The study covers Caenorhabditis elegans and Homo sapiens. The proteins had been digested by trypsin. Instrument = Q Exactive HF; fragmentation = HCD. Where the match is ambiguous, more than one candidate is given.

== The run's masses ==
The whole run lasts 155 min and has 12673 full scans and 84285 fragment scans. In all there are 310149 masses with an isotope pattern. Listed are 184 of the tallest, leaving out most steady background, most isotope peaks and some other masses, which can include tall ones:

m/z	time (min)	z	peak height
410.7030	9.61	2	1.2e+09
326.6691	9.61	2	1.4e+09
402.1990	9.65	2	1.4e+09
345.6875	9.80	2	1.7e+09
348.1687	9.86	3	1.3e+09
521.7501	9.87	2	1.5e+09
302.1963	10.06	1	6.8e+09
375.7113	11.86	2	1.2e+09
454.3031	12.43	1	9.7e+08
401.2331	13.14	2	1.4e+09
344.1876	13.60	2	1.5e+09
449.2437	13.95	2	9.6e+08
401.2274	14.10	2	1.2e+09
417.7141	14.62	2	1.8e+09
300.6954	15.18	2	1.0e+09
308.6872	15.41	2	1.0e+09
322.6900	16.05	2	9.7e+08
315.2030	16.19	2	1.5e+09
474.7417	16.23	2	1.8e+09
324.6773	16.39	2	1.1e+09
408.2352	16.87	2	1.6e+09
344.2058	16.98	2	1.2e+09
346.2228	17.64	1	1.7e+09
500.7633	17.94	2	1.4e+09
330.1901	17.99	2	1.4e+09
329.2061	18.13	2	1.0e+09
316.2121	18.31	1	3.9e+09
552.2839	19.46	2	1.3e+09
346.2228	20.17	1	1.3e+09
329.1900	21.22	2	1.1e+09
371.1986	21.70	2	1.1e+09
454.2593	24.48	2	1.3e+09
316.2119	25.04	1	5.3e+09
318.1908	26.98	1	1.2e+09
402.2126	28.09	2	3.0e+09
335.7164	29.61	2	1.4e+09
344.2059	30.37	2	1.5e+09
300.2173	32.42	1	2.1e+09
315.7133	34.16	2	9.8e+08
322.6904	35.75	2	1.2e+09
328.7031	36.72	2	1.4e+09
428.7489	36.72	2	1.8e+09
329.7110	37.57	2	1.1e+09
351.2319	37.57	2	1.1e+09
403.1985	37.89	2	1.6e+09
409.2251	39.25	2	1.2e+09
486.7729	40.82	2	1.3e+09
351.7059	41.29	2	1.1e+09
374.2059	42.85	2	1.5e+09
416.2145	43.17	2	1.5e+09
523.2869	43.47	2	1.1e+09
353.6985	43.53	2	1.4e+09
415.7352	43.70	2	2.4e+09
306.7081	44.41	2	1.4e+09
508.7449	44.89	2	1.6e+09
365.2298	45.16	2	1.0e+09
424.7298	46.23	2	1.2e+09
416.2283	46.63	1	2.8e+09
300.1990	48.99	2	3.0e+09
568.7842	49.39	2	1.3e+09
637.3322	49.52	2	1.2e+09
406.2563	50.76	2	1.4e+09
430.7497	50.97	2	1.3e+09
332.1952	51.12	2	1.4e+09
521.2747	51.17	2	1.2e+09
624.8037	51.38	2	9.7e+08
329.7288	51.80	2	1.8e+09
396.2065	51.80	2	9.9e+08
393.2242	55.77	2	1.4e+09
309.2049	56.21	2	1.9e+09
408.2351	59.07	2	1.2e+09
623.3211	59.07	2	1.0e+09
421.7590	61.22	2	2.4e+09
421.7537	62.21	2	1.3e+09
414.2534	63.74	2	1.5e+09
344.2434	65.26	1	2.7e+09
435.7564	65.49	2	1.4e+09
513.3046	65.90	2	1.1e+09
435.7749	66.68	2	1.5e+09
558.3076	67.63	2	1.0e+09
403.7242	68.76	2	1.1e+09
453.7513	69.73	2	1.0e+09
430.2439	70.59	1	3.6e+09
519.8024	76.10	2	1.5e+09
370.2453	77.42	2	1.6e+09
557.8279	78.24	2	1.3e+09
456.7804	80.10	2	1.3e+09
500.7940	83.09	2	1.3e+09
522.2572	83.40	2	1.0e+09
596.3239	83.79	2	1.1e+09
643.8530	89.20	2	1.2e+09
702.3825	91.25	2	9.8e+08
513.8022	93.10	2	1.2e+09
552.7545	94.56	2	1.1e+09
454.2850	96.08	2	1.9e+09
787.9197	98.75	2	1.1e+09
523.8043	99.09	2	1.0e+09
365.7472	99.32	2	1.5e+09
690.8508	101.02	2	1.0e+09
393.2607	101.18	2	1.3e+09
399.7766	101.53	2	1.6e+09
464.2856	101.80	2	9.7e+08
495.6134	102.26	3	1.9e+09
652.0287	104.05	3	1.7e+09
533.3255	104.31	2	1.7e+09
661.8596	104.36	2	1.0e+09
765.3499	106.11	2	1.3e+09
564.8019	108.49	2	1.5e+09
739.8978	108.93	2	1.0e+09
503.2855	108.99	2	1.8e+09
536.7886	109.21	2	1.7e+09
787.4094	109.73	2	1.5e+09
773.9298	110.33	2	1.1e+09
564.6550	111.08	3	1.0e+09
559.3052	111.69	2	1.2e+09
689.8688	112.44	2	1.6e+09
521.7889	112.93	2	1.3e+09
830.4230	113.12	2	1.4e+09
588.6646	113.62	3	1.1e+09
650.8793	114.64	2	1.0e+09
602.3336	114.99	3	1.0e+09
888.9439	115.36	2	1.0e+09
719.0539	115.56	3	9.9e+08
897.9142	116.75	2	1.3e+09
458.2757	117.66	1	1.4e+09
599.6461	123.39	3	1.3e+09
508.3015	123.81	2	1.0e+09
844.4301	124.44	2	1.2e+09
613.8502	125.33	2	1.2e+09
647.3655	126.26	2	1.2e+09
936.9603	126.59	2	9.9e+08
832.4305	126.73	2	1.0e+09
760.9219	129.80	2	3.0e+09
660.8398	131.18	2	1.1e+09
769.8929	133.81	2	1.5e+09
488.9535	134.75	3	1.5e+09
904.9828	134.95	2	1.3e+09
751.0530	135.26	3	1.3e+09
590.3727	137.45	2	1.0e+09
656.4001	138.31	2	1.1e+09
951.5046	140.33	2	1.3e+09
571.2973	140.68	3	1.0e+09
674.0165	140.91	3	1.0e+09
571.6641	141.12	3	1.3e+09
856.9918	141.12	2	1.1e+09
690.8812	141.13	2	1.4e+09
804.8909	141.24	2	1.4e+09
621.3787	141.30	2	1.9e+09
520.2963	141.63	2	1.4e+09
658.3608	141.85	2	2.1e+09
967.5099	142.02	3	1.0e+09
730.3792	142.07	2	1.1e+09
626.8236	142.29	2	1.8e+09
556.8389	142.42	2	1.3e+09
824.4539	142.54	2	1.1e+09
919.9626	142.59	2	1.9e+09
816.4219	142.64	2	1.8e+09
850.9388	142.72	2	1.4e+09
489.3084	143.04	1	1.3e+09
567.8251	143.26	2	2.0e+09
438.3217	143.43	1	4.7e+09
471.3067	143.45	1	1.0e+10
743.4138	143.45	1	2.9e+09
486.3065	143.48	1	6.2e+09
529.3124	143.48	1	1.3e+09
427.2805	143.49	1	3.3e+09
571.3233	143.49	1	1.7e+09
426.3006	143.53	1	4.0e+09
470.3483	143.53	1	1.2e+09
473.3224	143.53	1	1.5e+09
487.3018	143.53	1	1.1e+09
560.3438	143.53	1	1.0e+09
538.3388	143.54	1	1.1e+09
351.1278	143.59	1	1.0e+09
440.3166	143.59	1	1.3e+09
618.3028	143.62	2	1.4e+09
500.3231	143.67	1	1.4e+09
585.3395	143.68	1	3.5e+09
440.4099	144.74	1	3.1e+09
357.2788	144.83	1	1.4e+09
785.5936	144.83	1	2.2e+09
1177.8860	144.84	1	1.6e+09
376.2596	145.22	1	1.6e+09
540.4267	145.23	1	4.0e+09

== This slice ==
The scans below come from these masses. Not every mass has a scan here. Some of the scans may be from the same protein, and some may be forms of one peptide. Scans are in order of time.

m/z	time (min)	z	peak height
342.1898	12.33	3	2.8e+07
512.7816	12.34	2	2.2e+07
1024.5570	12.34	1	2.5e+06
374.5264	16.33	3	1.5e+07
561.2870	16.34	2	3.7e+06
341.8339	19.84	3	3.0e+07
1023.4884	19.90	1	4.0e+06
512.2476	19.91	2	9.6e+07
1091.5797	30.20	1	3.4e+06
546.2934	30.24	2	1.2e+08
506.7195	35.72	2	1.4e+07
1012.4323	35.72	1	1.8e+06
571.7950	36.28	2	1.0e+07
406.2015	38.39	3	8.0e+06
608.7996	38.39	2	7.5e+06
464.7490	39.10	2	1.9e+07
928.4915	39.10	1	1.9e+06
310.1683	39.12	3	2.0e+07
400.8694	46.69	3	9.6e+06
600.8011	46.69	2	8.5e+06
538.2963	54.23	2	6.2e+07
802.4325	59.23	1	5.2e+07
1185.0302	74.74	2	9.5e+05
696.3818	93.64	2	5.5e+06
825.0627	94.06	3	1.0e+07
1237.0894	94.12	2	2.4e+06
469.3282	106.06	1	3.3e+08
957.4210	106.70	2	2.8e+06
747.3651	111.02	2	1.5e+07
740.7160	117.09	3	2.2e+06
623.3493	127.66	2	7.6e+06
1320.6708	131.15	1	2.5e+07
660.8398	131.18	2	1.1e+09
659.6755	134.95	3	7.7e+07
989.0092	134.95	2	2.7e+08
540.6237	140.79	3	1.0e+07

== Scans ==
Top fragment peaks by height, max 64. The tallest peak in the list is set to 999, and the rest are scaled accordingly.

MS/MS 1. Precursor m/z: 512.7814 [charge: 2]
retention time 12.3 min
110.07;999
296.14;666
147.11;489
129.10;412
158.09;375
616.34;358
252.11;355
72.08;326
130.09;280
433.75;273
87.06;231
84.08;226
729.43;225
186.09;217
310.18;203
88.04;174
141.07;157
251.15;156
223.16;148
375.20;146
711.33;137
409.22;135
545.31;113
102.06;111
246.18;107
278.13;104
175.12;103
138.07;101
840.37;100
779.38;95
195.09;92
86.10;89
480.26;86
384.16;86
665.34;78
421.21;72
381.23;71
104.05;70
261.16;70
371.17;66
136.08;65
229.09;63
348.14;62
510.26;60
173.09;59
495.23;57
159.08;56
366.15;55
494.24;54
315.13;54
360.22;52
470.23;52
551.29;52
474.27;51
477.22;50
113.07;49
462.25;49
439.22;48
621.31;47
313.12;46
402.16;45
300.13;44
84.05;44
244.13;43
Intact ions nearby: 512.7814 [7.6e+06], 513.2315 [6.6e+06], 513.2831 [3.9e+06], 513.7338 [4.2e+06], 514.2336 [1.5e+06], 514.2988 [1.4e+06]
Leading candidate: TGHLAANNVK (0.99)
Source protein: Large ribosomal subunit protein eL22 (rpl-22, P52819)
Peak identities:
110.07	H immonium
296.14	b3
147.11	y1
129.10	y1-H2O
616.34	y6
72.08	V immonium
130.09	y1-NH3
433.75	y8^2+
87.06	N immonium
84.08	K-NH3 immonium
729.43	y7
141.07	b2-H2O
251.15	int. HL
223.16	int. HL-CO
409.22	b4
545.31	y5
246.18	y2
278.13	b3-H2O
779.38	b8
195.09	int. GH
86.10	L/I immonium
480.26	b5
665.34	b7
381.23	a4
371.17	int. AANN
229.09	int. NN
159.08	b2
360.22	y3
551.29	b6
474.27	y4
462.25	y9^2+
300.13	int. ANN
Probably co-isolated: NAESNAEYK (2+, m/z 513.23): b2 186.09, y2 310.18, b3 315.13, b4 402.16, y3 439.22, y4 510.26, y6 711.33, y7 840.37

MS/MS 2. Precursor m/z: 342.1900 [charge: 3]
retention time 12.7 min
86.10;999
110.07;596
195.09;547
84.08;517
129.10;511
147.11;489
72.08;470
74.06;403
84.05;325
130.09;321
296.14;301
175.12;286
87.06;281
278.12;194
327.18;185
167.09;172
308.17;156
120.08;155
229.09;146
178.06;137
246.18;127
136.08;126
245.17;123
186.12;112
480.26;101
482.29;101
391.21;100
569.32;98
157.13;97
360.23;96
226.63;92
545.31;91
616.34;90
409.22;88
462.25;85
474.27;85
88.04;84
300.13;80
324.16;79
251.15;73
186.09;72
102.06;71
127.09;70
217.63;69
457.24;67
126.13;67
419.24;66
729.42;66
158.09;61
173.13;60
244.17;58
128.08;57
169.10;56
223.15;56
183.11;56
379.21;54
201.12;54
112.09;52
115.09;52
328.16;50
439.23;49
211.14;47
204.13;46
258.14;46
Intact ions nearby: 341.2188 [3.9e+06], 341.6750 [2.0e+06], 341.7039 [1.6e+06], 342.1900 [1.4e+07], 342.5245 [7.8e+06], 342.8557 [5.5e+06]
Same neutral mass as scan 1, at another charge and at about the same time. Shared peaks include scan 1's y1, y2, y3, y4, y5, y6, y7 and y9^2+.
Leading candidate: TGHLAANNVK (0.99)
Source protein: Large ribosomal subunit protein eL22 (rpl-22, P52819)
Peak identities:
86.10	L/I immonium
110.07	H immonium
195.09	int. GH
84.08	K-NH3 immonium
129.10	y1-H2O
147.11	y1
72.08	V immonium
74.06	y1^2+
130.09	y1-NH3
296.14	b3
87.06	N immonium
278.12	b3-H2O
167.09	int. GH-CO
308.17	int. GHL
229.09	int. NN
246.18	y2
480.26	b5
391.21	b4-H2O
360.23	y3
545.31	y5
616.34	y6
409.22	b4
462.25	y9^2+
474.27	y4
300.13	int. ANN
324.16	b7-H2O^2+
251.15	int. HL
186.09	int. AN
457.24	y4-NH3
729.42	y7
158.09	int. AN-CO
223.15	int. HL-CO
379.21	int. GHLA

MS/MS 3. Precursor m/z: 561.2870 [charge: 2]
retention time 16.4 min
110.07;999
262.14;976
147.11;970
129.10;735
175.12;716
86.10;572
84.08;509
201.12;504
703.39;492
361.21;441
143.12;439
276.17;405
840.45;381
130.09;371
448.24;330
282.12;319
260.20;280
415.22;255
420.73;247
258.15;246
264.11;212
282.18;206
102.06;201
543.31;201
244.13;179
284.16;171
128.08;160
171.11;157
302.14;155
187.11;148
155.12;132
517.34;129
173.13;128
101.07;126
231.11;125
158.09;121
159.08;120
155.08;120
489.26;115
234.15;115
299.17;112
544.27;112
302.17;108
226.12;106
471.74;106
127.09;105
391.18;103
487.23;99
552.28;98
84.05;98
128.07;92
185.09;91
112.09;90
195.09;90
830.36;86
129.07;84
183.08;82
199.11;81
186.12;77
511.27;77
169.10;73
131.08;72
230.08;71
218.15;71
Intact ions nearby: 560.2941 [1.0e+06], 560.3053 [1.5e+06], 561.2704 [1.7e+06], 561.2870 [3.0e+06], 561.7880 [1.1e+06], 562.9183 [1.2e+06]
Leading candidate: SGHHGIQMVR (0.90)
Source protein: Calcium-transporting ATPase (sca-1, G5EEK8)
Peak identities:
110.07	H immonium
175.12	y1
86.10	L/I immonium
703.39	y6
840.45	y7
282.12	b3
420.73	y7^2+
264.11	b3-H2O
101.07	Q immonium
158.09	y1-NH3
489.26	y8^2+
299.17	int. GIQ
552.28	prec-H2O^2+
84.05	Q-NH3 immonium
112.09	R-NH3 immonium

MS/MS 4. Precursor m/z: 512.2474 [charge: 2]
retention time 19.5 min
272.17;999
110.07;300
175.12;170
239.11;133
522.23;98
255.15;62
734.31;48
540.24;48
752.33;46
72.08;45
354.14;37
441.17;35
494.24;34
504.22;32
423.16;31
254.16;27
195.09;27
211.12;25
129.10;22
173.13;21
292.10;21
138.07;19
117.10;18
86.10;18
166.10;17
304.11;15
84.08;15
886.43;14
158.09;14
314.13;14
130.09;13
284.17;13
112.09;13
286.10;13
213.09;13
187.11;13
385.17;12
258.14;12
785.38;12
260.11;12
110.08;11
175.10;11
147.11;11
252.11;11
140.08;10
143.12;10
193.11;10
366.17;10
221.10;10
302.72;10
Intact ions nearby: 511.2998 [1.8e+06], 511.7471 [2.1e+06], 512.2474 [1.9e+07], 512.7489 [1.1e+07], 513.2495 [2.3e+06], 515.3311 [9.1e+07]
Leading candidate: HTDSVPDPR (0.99)
Source protein: Calcium-transporting ATPase (sca-1, G5EEK8)
Peak identities:
272.17	y2
110.07	H immonium
175.12	y1
239.11	b2
522.23	b5-H2O
255.15	y2-NH3
734.31	b7-H2O
540.24	b5
752.33	b7
72.08	V immonium
354.14	b3
441.17	b4
423.16	b4-H2O
254.16	y2-H2O
211.12	a2
304.11	int. TDS
886.43	y8
158.09	y1-NH3
112.09	R-NH3 immonium
286.10	int. TDS-H2O
213.09	int. PD
187.11	int. SV
785.38	y7
221.10	b2-H2O

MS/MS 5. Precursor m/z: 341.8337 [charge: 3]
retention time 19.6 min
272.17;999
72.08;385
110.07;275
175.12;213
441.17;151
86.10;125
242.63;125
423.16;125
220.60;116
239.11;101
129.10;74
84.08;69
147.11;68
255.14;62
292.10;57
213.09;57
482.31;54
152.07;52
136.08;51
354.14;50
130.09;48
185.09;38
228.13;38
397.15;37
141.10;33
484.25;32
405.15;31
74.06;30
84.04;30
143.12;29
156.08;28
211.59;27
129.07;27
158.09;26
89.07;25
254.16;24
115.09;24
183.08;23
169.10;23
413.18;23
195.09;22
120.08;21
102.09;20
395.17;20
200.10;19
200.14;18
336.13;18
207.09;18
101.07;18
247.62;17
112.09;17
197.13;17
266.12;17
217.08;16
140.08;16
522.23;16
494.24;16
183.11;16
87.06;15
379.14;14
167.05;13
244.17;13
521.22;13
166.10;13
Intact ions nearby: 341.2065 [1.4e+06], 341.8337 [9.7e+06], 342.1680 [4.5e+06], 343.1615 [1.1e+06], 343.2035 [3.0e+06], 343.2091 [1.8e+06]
The same neutral mass as scan 4, at another charge and at about the same time. Shared peaks include scan 4's b2, b3, b4, y1 and y2.
Leading candidate: HTDSVPDPR (0.99)
Source protein: Calcium-transporting ATPase (sca-1, G5EEK8)
Peak identities:
272.17	y2
72.08	V immonium
110.07	H immonium
175.12	y1
441.17	b4
242.63	y4^2+
423.16	b4-H2O
239.11	b2
255.14	y2-NH3
213.09	int. PD
354.14	b3
185.09	int. PD-CO
484.25	y4
74.06	T immonium
158.09	y1-NH3
254.16	y2-H2O
413.18	a4
336.13	b3-H2O
112.09	R-NH3 immonium
197.13	int. VP
217.08	int. TD
522.23	b5-H2O

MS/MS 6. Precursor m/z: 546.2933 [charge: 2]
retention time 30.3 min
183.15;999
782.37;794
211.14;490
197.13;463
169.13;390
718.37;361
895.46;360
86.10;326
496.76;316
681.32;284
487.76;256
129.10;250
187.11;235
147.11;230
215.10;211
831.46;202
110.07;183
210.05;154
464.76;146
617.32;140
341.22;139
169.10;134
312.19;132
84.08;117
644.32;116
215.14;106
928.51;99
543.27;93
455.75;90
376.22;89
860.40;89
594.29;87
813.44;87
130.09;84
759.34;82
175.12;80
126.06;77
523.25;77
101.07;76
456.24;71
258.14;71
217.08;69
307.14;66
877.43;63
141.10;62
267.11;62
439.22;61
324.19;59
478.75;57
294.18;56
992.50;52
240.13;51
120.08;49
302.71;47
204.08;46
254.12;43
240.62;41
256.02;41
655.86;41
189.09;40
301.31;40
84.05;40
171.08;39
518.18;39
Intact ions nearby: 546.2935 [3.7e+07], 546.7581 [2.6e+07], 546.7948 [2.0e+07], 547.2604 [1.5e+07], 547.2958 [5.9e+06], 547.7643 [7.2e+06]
Leading candidate: VPLTSAM(ox)TQK (0.99)
Source protein: Calcium-transporting ATPase (sca-1, G5EEK8)
Peak identities:
183.15	int. PL-CO
782.37	y7
211.14	int. PL
197.13	b2
169.13	a2
718.37	y7-CH4SO
895.46	y8
86.10	L/I immonium
496.76	y9^2+
681.32	y6
487.76	y9-H2O^2+
129.10	y1-H2O
147.11	y1
831.46	y8-CH4SO
464.76	y9-CH4SO^2+
312.19	int. PLT
84.08	K-NH3 immonium
215.14	int. LT
928.51	y9-CH4SO
376.22	y3
594.29	y5
130.09	y1-NH3
523.25	y4
101.07	Q immonium
258.14	y2-NH3
877.43	y8-H2O
439.22	y8-H2O^2+
294.18	int. PLT-H2O
992.50	y9
189.09	int. TS
84.05	Q-NH3 immonium
171.08	int. TS-H2O

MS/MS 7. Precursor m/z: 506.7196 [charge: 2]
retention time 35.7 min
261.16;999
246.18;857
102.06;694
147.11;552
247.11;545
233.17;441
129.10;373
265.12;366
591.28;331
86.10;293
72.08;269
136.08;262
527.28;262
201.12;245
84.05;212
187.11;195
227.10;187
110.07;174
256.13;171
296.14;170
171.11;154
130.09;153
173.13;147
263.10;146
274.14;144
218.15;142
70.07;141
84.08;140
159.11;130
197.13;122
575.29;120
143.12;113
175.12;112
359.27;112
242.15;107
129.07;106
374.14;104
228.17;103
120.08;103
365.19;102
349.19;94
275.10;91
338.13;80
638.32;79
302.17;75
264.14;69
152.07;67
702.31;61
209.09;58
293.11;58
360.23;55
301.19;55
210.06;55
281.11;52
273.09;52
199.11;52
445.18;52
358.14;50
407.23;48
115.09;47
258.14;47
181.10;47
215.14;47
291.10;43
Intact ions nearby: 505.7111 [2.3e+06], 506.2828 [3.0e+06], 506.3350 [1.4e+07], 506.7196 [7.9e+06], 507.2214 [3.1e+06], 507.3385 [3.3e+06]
Leading candidate: EYEPEM(ox)AK (0.98)
Source protein: Calcium-transporting ATPase (sca-1, G5EEK8)
Peak identities:
102.06	a1
147.11	y1
129.10	y1-H2O
265.12	a2
591.28	y5
136.08	Y immonium
527.28	y5-CH4SO
201.12	y2-NH3
84.05	E-H2O immonium
296.14	y5^2+
130.09	y1-NH3
218.15	y2
70.07	P immonium
84.08	K-NH3 immonium
374.14	int. PEM(ox)
365.19	y3
275.10	b2-H2O
264.14	y5-CH4SO^2+
702.31	y6-H2O
293.11	b2
301.19	y3-CH4SO
445.18	int. PEM(ox)A

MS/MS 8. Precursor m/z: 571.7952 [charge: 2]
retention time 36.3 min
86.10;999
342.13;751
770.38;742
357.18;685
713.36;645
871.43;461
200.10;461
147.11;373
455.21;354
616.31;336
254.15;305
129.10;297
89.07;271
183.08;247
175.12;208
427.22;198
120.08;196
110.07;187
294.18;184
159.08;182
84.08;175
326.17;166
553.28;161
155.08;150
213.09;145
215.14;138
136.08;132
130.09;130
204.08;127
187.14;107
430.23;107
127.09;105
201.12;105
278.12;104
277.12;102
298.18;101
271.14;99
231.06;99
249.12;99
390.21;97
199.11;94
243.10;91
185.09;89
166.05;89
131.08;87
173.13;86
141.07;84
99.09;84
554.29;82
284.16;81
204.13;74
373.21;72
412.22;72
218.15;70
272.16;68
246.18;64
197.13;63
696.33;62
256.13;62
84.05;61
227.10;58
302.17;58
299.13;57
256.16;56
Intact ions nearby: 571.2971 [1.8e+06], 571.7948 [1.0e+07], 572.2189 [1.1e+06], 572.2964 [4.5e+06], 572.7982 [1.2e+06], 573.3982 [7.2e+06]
Leading candidate: ASLTGPPENTR (0.99)
Source protein: Eukaryotic translation initiation factor 3 subunit C (eif-3.C, O02328)
Peak identities:
86.10	L/I immonium
770.38	y7
357.18	y6^2+
713.36	y6
871.43	y8
616.31	y5
254.15	b3-H2O
175.12	y1
427.22	y8-H2O^2+
159.08	b2
155.08	int. GP
215.14	int. LT
187.14	int. LT-CO
430.23	b5
127.09	int. GP-CO
201.12	int. SL
390.21	y3
199.11	int. PE-CO
131.08	a2
173.13	int. SL-CO
141.07	b2-H2O
284.16	int. SLT-H2O
373.21	b4
412.22	b5-H2O
272.16	b3
197.13	int. LT-H2O
696.33	y6-NH3
256.13	int. TGP
84.05	E-H2O immonium
227.10	int. PE
302.17	int. SLT

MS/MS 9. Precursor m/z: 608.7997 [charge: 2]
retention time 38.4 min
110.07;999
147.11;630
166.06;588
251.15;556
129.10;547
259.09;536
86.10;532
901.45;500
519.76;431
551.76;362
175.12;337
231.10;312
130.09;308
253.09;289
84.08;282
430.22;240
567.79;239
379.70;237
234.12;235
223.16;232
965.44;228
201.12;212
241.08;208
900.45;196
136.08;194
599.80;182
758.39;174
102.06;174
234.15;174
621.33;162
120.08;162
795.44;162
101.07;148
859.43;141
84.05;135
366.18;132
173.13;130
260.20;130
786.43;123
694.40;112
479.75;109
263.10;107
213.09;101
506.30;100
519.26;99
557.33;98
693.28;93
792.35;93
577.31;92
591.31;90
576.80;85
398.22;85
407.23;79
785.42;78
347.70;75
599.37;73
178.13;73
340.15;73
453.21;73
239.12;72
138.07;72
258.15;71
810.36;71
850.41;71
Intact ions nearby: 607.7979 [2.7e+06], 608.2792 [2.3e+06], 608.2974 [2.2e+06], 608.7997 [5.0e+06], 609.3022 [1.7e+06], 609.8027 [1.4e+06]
Leading candidate: EEVTHDVM(ox)IK (0.99)
Source protein: Eukaryotic translation initiation factor 3 subunit C (eif-3.C, O02328)
Peak identities:
110.07	H immonium
147.11	y1
129.10	y1-H2O
259.09	b2
86.10	L/I immonium
231.10	a2
130.09	y1-NH3
253.09	int. HD
84.08	K-NH3 immonium
430.22	y7^2+
379.70	y6^2+
201.12	int. VT
241.08	b2-H2O
599.80	prec-H2O^2+
758.39	y6
102.06	a1
621.33	y5
795.44	y7-CH4SO
859.43	y7
84.05	E-H2O immonium
173.13	int. VT-CO
260.20	y2
479.75	y8^2+
506.30	y4
557.33	y5-CH4SO
693.28	b6-H2O
792.35	b7-H2O
576.80	prec-CH4SO^2+
398.22	y7-CH4SO^2+
407.23	y3
347.70	y6-CH4SO^2+
340.15	b3-H2O
453.21	int. VTHD
810.36	b7

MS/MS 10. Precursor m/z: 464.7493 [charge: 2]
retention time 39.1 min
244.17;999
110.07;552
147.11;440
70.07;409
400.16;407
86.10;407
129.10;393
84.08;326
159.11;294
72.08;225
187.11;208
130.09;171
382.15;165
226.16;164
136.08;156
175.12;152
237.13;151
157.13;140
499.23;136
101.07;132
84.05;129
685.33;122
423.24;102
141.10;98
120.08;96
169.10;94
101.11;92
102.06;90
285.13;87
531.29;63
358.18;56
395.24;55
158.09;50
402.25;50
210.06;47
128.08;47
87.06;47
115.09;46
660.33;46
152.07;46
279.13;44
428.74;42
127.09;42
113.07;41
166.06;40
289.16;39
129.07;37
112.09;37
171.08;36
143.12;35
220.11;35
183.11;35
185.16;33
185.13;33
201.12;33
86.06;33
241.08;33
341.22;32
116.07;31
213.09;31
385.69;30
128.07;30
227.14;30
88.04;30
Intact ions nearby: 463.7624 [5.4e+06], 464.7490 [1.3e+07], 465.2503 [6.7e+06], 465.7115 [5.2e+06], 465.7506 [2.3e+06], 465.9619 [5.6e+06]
Leading candidate: SVVHFDPK (0.95)
Source protein: Eukaryotic translation initiation factor 3 subunit C (eif-3.C, O02328)
Peak identities:
244.17	y2
110.07	H immonium
147.11	y1
70.07	P immonium
400.16	int. HFD
129.10	y1-H2O
84.08	K-NH3 immonium
159.11	a2
72.08	V immonium
187.11	b2
130.09	y1-NH3
226.16	y2-H2O
237.13	int. VH
499.23	int. VHFD
685.33	b6
423.24	b4
120.08	F immonium
169.10	b2-H2O
101.11	K immonium
285.13	int. HF
395.24	a4
213.09	int. DP
227.14	y2-NH3
88.04	D immonium

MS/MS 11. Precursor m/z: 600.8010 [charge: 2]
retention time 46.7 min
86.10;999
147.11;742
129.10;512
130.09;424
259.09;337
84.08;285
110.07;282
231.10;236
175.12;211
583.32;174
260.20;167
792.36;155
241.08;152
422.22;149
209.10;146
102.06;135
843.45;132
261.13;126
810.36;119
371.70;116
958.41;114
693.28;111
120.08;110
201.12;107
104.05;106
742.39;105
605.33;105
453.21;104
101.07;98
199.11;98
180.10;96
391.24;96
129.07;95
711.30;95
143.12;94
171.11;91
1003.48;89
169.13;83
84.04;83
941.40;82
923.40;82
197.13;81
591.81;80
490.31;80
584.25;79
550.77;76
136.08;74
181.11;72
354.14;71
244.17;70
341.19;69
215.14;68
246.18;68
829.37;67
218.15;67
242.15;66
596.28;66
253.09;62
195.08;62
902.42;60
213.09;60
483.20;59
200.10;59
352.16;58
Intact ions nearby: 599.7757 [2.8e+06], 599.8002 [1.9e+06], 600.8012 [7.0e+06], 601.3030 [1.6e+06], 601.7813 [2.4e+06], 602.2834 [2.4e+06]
Compared with scan 9, the neutral mass is about 16.00 Da lighter. Recurring here: that scan's b2, b7, y1 and y2. Moved by the same mass, divided by the ion's charge: that scan's y3 to 391.24, y4 to 490.31, y5 to 605.33, y6 to 742.39, y6^2+ to 371.70.
Leading candidate: EEVTHDVMIK (0.99)
Source protein: Eukaryotic translation initiation factor 3 subunit C (eif-3.C, O02328)
Peak identities:
86.10	L/I immonium
147.11	y1
129.10	y1-H2O
130.09	y1-NH3
259.09	b2
84.08	K-NH3 immonium
110.07	H immonium
231.10	a2
260.20	y2
792.36	b7-H2O
241.08	b2-H2O
422.22	y7^2+
102.06	a1
843.45	y7
810.36	b7
371.70	y6^2+
693.28	b6-H2O
201.12	int. VT
104.05	M immonium
742.39	y6
605.33	y5
453.21	int. VTHD
391.24	y3
711.30	b6
84.04	E-H2O immonium
941.40	b8
923.40	b8-H2O
490.31	y4
354.14	int. THD
253.09	int. HD
352.16	int. HDV

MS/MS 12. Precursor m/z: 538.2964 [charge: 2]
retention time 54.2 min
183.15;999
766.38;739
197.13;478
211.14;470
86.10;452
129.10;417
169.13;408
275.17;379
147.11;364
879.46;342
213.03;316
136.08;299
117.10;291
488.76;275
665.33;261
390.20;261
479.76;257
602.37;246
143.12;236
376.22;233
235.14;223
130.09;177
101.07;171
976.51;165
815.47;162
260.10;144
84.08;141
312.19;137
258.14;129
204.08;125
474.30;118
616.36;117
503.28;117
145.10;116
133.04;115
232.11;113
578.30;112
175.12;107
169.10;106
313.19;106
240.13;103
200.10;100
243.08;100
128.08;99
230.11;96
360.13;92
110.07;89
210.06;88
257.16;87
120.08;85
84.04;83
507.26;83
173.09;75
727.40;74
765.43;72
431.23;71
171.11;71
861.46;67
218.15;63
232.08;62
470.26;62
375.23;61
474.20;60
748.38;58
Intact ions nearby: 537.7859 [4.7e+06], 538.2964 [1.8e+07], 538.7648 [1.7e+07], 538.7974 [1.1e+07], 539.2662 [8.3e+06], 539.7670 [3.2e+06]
Against scan 6, this peptide measures about 15.99 Da lighter. The peaks in common include that scan's b2, y1 and y3. Shifted by that mass: scan 6's y4 to 507.26, y5 to 578.30, y6 to 665.33, y7 to 766.38, y8 to 879.46.
Leading candidate: VPLTSAMTQK (0.99)
Source protein: Calcium-transporting ATPase (sca-1, G5EEK8)
Peak identities:
183.15	int. PL-CO
766.38	y7
197.13	b2
211.14	int. PL
86.10	L/I immonium
129.10	y1-H2O
169.13	a2
275.17	y2
147.11	y1
879.46	y8
488.76	y9^2+
665.33	y6
479.76	y9-H2O^2+
376.22	y3
130.09	y1-NH3
101.07	Q immonium
976.51	y9
84.08	K-NH3 immonium
312.19	int. PLT
258.14	y2-NH3
578.30	y5
230.11	int. TQ
257.16	y2-H2O
84.04	Q-NH3 immonium
507.26	y4
431.23	y8-H2O^2+
861.46	y8-H2O
470.26	int. PLTSA
Probably co-isolated: VC(cam)AQLIDGAK (2+, m/z 537.79): y2 218.15, b2 260.10, y4 390.20, y5 503.28, y6 616.36, y8 815.47

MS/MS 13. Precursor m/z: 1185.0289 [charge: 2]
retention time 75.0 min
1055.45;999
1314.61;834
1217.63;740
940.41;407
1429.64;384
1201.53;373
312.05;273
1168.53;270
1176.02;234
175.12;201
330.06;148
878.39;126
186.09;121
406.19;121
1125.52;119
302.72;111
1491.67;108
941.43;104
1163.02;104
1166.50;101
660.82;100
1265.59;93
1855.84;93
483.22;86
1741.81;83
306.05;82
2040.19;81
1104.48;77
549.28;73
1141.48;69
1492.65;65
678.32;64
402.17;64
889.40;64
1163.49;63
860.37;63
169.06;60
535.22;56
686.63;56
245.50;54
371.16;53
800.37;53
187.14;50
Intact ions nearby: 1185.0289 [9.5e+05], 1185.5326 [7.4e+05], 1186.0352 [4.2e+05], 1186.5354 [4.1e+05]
Leading candidate: AYTGREFDDLPPEQQSEAC(cam)R (0.90)
Source protein: Calcium-transporting ATPase (sca-1, G5EEK8)
Peak identities:
1055.45	b9
1314.61	y11
940.41	b8
1429.64	y12
1201.53	y10
1168.53	b10
1176.02	prec-H2O^2+
175.12	y1
878.39	y7
406.19	y3
1491.67	b13
1265.59	b11
483.22	int. PEQQ
1104.48	y9
549.28	b5
678.32	b6
860.37	y7-H2O

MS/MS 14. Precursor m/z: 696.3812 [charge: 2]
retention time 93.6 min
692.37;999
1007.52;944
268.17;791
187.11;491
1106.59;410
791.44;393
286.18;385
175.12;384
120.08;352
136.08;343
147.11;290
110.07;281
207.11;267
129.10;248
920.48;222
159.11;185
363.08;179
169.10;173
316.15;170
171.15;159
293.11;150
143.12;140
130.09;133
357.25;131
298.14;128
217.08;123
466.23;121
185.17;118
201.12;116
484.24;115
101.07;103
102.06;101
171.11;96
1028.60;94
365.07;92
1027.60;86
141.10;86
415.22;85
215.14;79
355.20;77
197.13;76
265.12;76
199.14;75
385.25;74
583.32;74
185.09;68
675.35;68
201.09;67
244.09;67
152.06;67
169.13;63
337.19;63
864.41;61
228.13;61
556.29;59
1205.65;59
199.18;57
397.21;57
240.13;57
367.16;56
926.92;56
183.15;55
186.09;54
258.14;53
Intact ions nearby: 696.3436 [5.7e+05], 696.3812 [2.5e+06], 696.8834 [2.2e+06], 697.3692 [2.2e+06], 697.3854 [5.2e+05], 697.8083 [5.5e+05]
Leading candidate: VSVVSEVPFSK(cm)R (0.70) or anything else (0.30)
Source protein: Large ribosomal subunit protein eL22 (rpl-22, P52819), if the peptide is right
Peak identities:
692.37	y5
1007.52	y8
268.17	b3-H2O
187.11	b2
1106.59	y9
791.44	y6
286.18	b3
175.12	y1
120.08	F immonium
920.48	y7
159.11	a2
169.10	b2-H2O
316.15	int. VSE
171.15	int. VV-CO
357.25	a4
298.14	int. VSE-H2O
217.08	int. SE
102.06	E immonium
415.22	int. VVSE
197.13	int. VP
199.14	int. VV
385.25	b4
583.32	b6-H2O
675.35	y5-NH3
169.13	int. VP-CO
1205.65	y10

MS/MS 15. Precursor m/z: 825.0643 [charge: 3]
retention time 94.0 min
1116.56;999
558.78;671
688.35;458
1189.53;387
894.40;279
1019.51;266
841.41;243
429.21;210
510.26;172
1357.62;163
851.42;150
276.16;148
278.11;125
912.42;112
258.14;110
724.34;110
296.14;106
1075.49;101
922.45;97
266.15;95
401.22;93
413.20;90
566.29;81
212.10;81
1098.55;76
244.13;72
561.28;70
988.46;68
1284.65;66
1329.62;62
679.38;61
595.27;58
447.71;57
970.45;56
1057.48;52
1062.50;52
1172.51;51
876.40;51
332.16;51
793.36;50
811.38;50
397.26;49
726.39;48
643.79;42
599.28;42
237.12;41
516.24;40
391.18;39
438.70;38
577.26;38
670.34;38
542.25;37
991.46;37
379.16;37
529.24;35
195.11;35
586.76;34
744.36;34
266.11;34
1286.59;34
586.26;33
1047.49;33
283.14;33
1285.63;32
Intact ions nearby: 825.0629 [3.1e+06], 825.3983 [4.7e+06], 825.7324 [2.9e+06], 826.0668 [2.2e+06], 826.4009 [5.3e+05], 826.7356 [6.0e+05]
Leading candidate: ASHPPAYSTYNPAPPAYPSLDEK (0.99)
Source protein: Protein Skeletor (CELE_F20D1.3, Q93535)
Peak identities:
1116.56	y10
558.78	y10^2+
688.35	y6
1189.53	b11
894.40	b9-H2O
1019.51	y9
429.21	int. PPAY
510.26	y9^2+
1357.62	b13
851.42	y7
276.16	y2
278.11	int. YN
912.42	b9
258.14	y2-H2O
724.34	b7
296.14	b3
1075.49	b10
922.45	y8
266.15	int. PPA
413.20	int. PSLD
212.10	int. NP
1098.55	y10-H2O
561.28	b6
1284.65	y12
1329.62	a13
595.27	b11^2+
447.71	b9-H2O^2+
1057.48	b10-H2O
1172.51	b11-NH3
332.16	int. PAY
793.36	b8-H2O
811.38	b8
643.79	b12^2+
516.24	int. PPAYS
391.18	y3
670.34	y6-H2O
542.25	int. PSLDE
379.16	int. TYN
529.24	b10-H2O^2+
195.11	int. PP
586.76	b11-NH3^2+
1286.59	b12
586.26	b11-H2O^2+
1047.49	a10
283.14	int. NPA

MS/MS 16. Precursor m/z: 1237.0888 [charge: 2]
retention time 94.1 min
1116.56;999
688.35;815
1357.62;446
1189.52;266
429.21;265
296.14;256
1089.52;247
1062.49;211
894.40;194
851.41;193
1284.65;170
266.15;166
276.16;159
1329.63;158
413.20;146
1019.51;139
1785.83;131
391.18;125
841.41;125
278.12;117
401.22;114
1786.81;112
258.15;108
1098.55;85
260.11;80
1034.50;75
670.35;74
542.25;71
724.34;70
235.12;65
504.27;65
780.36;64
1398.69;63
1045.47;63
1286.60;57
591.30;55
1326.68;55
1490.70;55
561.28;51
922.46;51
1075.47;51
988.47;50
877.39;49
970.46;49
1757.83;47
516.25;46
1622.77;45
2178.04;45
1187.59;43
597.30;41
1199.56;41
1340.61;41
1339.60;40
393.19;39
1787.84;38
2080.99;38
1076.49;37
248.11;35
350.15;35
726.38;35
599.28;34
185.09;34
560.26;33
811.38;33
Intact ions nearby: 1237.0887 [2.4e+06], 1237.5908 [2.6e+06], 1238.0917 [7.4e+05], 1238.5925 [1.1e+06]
The same neutral mass as scan 15, at another charge and at about the same time. Recurring here: scan 15's y2, y3, y6, y7, y8, y9, y10 and y12.
Leading candidate: ASHPPAYSTYNPAPPAYPSLDEK (0.99)
Source protein: Protein Skeletor (CELE_F20D1.3, Q93535)
Peak identities:
1116.56	y10
688.35	y6
1357.62	b13
1189.52	b11
429.21	int. PPAY
296.14	b3
1089.52	y20^2+
894.40	b9-H2O
851.41	y7
1284.65	y12
266.15	int. PPA
276.16	y2
1329.63	a13
413.20	int. PSLD
1019.51	y9
1785.83	b17
391.18	y3
278.12	b3-H2O
258.15	y2-H2O
1098.55	y10-H2O
670.35	y6-H2O
542.25	int. PSLDE
724.34	b7
235.12	int. HP
504.27	y4
1398.69	y13
1286.60	b12
591.30	y5
561.28	b6
922.46	y8
1075.47	b10
1757.83	a17
516.25	int. PPAYS
1622.77	b16
2178.04	y20
1187.59	y11
597.30	int. PAPPAY
1340.61	b13-NH3
1339.60	b13-H2O
393.19	b4
2080.99	y19
185.09	int. PS
811.38	b8

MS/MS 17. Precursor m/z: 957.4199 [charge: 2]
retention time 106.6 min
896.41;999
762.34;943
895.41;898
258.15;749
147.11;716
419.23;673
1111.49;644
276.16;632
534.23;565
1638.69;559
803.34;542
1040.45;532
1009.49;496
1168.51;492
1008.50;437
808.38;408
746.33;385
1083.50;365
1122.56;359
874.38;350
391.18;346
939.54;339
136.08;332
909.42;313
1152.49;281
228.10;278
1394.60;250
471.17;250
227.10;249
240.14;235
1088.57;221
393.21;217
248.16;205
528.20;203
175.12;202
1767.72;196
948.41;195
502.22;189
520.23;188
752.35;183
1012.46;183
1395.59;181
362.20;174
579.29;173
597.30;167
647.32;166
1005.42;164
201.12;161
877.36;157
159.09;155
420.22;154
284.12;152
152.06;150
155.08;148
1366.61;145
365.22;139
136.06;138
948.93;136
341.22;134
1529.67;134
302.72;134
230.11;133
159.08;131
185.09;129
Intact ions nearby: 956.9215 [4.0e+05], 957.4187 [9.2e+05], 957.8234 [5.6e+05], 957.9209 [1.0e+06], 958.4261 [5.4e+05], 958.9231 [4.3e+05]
Leading candidate: FRDDLDFMAGPEEDEK (0.99)
Source protein: Eukaryotic translation initiation factor 3 subunit C (eif-3.C, O02328)
Peak identities:
762.34	b6
258.15	y2-H2O
147.11	y1
1111.49	b9
276.16	y2
534.23	b4
1638.69	b14
803.34	y7
1040.45	b8
1168.51	b10
746.33	y6
1083.50	a9
874.38	y8
391.18	y3
909.42	b7
1152.49	y10
1394.60	b12
471.17	int. PEED
227.10	int. PE
1767.72	b15
948.41	prec-H2O^2+
502.22	y4-H2O
520.23	y4
1012.46	a8
647.32	b5
1005.42	y9
284.12	int. GPE
155.08	int. GP
1366.61	a12

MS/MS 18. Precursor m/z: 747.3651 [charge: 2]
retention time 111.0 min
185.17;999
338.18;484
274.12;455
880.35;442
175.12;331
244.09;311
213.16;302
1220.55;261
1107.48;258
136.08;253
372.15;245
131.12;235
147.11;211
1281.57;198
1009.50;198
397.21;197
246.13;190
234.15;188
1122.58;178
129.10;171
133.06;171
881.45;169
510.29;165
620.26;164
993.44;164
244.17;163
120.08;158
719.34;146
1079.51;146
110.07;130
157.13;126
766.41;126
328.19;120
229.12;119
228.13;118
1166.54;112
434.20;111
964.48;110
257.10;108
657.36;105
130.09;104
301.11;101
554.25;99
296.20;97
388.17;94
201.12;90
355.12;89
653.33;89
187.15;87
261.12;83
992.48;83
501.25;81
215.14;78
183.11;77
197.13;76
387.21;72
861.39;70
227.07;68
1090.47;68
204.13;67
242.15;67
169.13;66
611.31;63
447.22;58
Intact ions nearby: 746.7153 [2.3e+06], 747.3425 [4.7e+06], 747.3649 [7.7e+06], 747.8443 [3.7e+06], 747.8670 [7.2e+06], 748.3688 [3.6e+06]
Leading candidate: DQQLQDLVTDYR (0.99)
Source protein: Eukaryotic translation initiation factor 3 subunit C (eif-3.C, O02328)
Peak identities:
338.18	y2
175.12	y1
244.09	b2
136.08	Y immonium
372.15	b3
1009.50	y8
1122.58	y9
766.41	y6
328.19	int. DLV
554.25	y4
355.12	b3-NH3
653.33	y5
227.07	b2-NH3

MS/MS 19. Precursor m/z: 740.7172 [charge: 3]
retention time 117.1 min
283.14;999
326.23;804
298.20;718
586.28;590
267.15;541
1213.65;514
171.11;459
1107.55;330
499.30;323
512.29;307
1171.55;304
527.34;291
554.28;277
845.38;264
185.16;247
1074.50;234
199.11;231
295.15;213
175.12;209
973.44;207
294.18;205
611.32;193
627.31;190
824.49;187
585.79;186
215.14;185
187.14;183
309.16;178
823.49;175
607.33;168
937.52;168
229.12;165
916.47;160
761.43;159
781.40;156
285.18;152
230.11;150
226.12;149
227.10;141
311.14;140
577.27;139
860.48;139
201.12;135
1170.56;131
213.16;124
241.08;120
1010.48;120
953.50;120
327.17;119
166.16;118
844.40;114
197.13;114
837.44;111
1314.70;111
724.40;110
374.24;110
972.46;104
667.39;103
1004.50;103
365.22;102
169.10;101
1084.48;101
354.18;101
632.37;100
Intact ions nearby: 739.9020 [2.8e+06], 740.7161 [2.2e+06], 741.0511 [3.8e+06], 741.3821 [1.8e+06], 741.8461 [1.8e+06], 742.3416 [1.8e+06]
Leading candidate: FFGTGPEGLTPQQVETLRN(deam)K (0.35) or anything else (0.65)
Source protein: Calcium-transporting ATPase (sca-1, G5EEK8), if the peptide is right
Peak identities:
267.15	a2
1213.65	y10
295.15	b2
607.33	y10^2+
761.43	y6
860.48	y7
1314.70	y11
632.37	y5

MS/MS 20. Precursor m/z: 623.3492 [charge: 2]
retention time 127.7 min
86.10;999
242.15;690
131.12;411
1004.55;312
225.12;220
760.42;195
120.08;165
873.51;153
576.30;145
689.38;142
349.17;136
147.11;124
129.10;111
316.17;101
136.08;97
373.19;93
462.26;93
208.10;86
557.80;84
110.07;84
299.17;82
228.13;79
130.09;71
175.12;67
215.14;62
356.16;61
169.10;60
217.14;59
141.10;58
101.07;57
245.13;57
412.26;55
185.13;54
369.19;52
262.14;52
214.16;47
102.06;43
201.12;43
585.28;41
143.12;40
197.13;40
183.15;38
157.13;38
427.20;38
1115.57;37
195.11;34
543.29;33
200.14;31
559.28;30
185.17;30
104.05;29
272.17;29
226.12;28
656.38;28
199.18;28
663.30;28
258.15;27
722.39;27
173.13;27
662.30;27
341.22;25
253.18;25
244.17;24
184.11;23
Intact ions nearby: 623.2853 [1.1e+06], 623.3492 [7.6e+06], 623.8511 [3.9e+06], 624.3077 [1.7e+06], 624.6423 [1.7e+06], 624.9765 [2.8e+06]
Leading candidate: LQMLALNLSDK (0.99)
Source protein: Eukaryotic translation initiation factor 3 subunit C (eif-3.C, O02328)
Peak identities:
86.10	L/I immonium
242.15	b2
1004.55	y9
225.12	b2-NH3
760.42	y7
873.51	y8
576.30	y5
689.38	y6
349.17	y3
147.11	y1
129.10	y1-H2O
316.17	int. MLA
373.19	b3
462.26	y4
557.80	y10-H2O^2+
299.17	int. ALN
228.13	int. LN
130.09	y1-NH3
356.16	b3-NH3
217.14	int. ML-CO
101.07	Q immonium
245.13	int. ML
412.26	int. LALN
185.13	int. LA
262.14	y2
214.16	a2
201.12	int. LS
157.13	int. LA-CO
1115.57	y10-NH3
200.14	int. LN-CO
559.28	y5-NH3
104.05	M immonium
173.13	int. LS-CO
341.22	int. LNL

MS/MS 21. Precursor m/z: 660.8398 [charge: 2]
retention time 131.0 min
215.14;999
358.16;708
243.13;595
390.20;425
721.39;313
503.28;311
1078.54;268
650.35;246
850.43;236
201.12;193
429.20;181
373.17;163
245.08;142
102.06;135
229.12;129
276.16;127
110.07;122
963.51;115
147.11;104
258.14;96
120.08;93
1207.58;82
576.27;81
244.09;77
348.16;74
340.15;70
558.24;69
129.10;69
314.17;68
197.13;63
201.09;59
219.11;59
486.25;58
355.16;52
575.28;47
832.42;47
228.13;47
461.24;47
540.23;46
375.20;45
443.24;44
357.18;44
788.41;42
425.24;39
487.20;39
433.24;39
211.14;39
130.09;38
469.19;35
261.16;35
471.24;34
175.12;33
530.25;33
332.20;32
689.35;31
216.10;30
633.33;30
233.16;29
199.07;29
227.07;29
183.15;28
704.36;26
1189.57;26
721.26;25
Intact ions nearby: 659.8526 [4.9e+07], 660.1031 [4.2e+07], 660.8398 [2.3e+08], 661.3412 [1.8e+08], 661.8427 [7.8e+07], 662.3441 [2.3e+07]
Leading candidate: IEDLEAFLNEK (0.99)
Source protein: Large ribosomal subunit protein eL22 (rpl-22, P52819)
Peak identities:
215.14	a2
358.16	b3
243.13	b2
390.20	y3
721.39	y6
503.28	y4
1078.54	y9
650.35	y5
850.43	y7
201.12	int. DL-CO
429.20	int. DLEA
373.17	y3-NH3
245.08	int. ED
102.06	E immonium
229.12	int. DL
276.16	y2
963.51	y8
147.11	y1
258.14	y2-H2O
120.08	F immonium
1207.58	y10
244.09	int. NE
348.16	int. EAF
340.15	b3-H2O
129.10	y1-H2O
314.17	int. LEA
201.09	int. EA
219.11	int. AF
486.25	y4-NH3
832.42	y7-H2O
228.13	int. LN
461.24	int. LEAF
375.20	int. FLN
357.18	int. LNE
487.20	int. EDLE
130.09	y1-NH3
261.16	int. FL
471.24	b4
332.20	int. AFL
216.10	int. NE-CO
633.33	y5-NH3
233.16	int. FL-CO
227.07	int. ED-H2O
704.36	y6-NH3
1189.57	y10-H2O

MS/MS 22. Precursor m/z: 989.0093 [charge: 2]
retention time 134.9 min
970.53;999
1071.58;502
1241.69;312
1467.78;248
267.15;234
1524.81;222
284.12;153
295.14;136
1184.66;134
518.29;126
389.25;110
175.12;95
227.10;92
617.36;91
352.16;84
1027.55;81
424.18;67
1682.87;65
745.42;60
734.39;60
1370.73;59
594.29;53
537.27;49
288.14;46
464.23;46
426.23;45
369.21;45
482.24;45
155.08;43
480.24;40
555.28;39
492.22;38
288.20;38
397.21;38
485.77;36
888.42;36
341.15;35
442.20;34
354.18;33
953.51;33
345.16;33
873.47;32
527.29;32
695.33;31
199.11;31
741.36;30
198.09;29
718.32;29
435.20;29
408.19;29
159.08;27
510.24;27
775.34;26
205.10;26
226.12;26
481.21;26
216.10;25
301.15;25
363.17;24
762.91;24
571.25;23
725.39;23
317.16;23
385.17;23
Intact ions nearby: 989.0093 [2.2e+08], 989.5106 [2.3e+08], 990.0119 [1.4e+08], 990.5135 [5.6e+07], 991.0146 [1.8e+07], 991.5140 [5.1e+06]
Leading candidate: FFGTGPEGLTPQQVETLR (0.99)
Source protein: Calcium-transporting ATPase (sca-1, G5EEK8)
Peak identities:
970.53	y8
1071.58	y9
1241.69	y11
1467.78	y13
267.15	a2
1524.81	y14
284.12	int. GPE
295.14	b2
1184.66	y10
518.29	y4
389.25	y3
175.12	y1
227.10	int. PE
617.36	y5
352.16	b3
1682.87	y16
745.42	y6
734.39	y13^2+
1370.73	y12
369.21	int. GLTP
155.08	int. GP
492.22	b5-H2O
288.20	y2
341.15	int. GPEG
354.18	int. PQQ
953.51	y8-NH3
873.47	y7
527.29	y9-H2O^2+
199.11	int. TP
198.09	int. GTG-H2O
718.32	b7-H2O
435.20	b4-H2O
159.08	int. GT
775.34	b8-H2O
205.10	int. FG
226.12	int. PQ
216.10	int. GTG
363.17	int. FGTG
762.91	y14^2+
725.39	y13-H2O^2+
385.17	int. TGPE

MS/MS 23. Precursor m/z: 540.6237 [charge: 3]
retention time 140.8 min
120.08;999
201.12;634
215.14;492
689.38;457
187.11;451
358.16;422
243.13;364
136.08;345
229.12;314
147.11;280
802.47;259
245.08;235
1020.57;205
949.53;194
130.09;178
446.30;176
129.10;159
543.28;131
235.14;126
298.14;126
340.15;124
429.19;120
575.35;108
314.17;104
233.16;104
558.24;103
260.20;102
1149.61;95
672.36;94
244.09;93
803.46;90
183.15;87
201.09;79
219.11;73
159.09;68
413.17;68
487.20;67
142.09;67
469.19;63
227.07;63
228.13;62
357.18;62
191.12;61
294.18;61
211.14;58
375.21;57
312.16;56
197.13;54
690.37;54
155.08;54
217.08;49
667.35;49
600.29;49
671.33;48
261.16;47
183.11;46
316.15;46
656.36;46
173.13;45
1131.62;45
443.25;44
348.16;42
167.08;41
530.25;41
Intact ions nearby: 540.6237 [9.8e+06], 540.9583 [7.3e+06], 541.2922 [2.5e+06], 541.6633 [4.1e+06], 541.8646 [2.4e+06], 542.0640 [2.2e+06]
Relative to scan 21, the neutral mass is about 299.18 Da heavier. Shared peaks include that scan's b2, b3 and y1. Shifted by that mass: that scan's y3 to 689.38 (y5 here), y4 to 802.47 (y6 here), y5 to 949.53 (y7 here), y6 to 1020.57 (y8 here), y7 to 1149.61 (y9 here).
Leading candidate: IEDLEAFLNEK(cm)IK (0.75) or anything else (0.25)
Source protein: Large ribosomal subunit protein eL22 (rpl-22, P52819), if the peptide is right
Peak identities:
120.08	F immonium
201.12	int. DL-CO
215.14	a2
689.38	y5
358.16	b3
243.13	b2
229.12	int. DL
147.11	y1
802.47	y6
245.08	int. ED
1020.57	y8
949.53	y7
130.09	y1-NH3
446.30	y3
129.10	y1-H2O
543.28	int. LNEK(cm)
298.14	int. EK(cm)-H2O
340.15	b3-H2O
314.17	int. LEA
233.16	int. FL-CO
260.20	y2
1149.61	y9
672.36	y5-NH3
244.09	int. NE
201.09	int. EA
219.11	int. AF
487.20	int. EDLE
227.07	int. ED-H2O
228.13	int. LN
357.18	int. LNE
191.12	int. AF-CO
217.08	int. ED-CO
600.29	b5
671.33	b6
261.16	int. FL
316.15	int. EK(cm)
348.16	int. EAF

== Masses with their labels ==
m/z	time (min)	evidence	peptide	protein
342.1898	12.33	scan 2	TGHLAANNVK	rpl-22
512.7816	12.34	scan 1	TGHLAANNVK	rpl-22
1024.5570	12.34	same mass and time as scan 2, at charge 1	TGHLAANNVK	rpl-22
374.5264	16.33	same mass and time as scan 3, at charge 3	SGHHGIQMVR	sca-1
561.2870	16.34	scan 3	SGHHGIQMVR	sca-1
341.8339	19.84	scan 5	HTDSVPDPR	sca-1
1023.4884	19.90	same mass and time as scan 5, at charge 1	HTDSVPDPR	sca-1
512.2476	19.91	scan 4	HTDSVPDPR	sca-1
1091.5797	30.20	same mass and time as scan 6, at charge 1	VPLTSAM(ox)TQK	sca-1
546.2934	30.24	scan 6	VPLTSAM(ox)TQK	sca-1
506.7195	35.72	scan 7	EYEPEM(ox)AK	sca-1
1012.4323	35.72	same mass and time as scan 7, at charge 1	EYEPEM(ox)AK	sca-1
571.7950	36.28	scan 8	ASLTGPPENTR	eif-3.C
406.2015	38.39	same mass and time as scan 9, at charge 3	EEVTHDVM(ox)IK	eif-3.C
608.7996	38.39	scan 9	EEVTHDVM(ox)IK	eif-3.C
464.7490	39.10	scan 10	SVVHFDPK	eif-3.C
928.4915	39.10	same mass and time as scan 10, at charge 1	SVVHFDPK	eif-3.C
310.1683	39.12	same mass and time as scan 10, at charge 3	SVVHFDPK	eif-3.C
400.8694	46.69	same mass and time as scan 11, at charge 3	EEVTHDVMIK	eif-3.C
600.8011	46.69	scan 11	EEVTHDVMIK	eif-3.C
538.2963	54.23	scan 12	VPLTSAMTQK	sca-1
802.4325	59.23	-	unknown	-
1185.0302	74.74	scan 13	AYTGREFDDLPPEQQSEAC(cam)R	sca-1
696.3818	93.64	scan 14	VSVVSEVPFSK(cm)R (uncertain)	rpl-22, if the peptide is right
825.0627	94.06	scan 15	ASHPPAYSTYNPAPPAYPSLDEK	Protein Skeletor (Q93535)
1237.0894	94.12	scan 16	ASHPPAYSTYNPAPPAYPSLDEK	Protein Skeletor (Q93535)
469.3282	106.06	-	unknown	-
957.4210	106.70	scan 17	FRDDLDFMAGPEEDEK	eif-3.C
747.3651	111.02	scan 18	DQQLQDLVTDYR	eif-3.C
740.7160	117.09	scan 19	FFGTGPEGLTPQQVETLRN(deam)K (only a guess)	sca-1, if the peptide is right
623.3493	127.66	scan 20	LQMLALNLSDK	eif-3.C
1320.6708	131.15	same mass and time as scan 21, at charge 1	IEDLEAFLNEK	rpl-22
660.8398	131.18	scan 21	IEDLEAFLNEK	rpl-22
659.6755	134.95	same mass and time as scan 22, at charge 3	FFGTGPEGLTPQQVETLR	sca-1
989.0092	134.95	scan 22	FFGTGPEGLTPQQVETLR	sca-1
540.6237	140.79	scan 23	IEDLEAFLNEK(cm)IK (uncertain)	rpl-22, if the peptide is right

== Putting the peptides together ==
- Scans 1, 2 and 21: 2 peptides of Large ribosomal subunit protein eL22 (rpl-22, P52819). These scans cover residues 38-48 and 55-64 of its 130 residues. Scans 14 and 23 may belong here too.
- Scans 3, 4, 5, 6, 7, 12, 13 and 22: 6 peptides of Calcium-transporting ATPase (sca-1, G5EEK8). These scans cover residues 15-32, 123-130, 134-143, 192-200, 536-545 and 653-672 of its 1059 residues. Scan 19 may belong here too.
- Scans 8, 9, 10, 11, 17, 18 and 20: 6 peptides of Eukaryotic translation initiation factor 3 subunit C (eif-3.C, O02328). These scans cover residues 33-48, 155-166, 289-306, 681-691 and 809-819 of its 898 residues.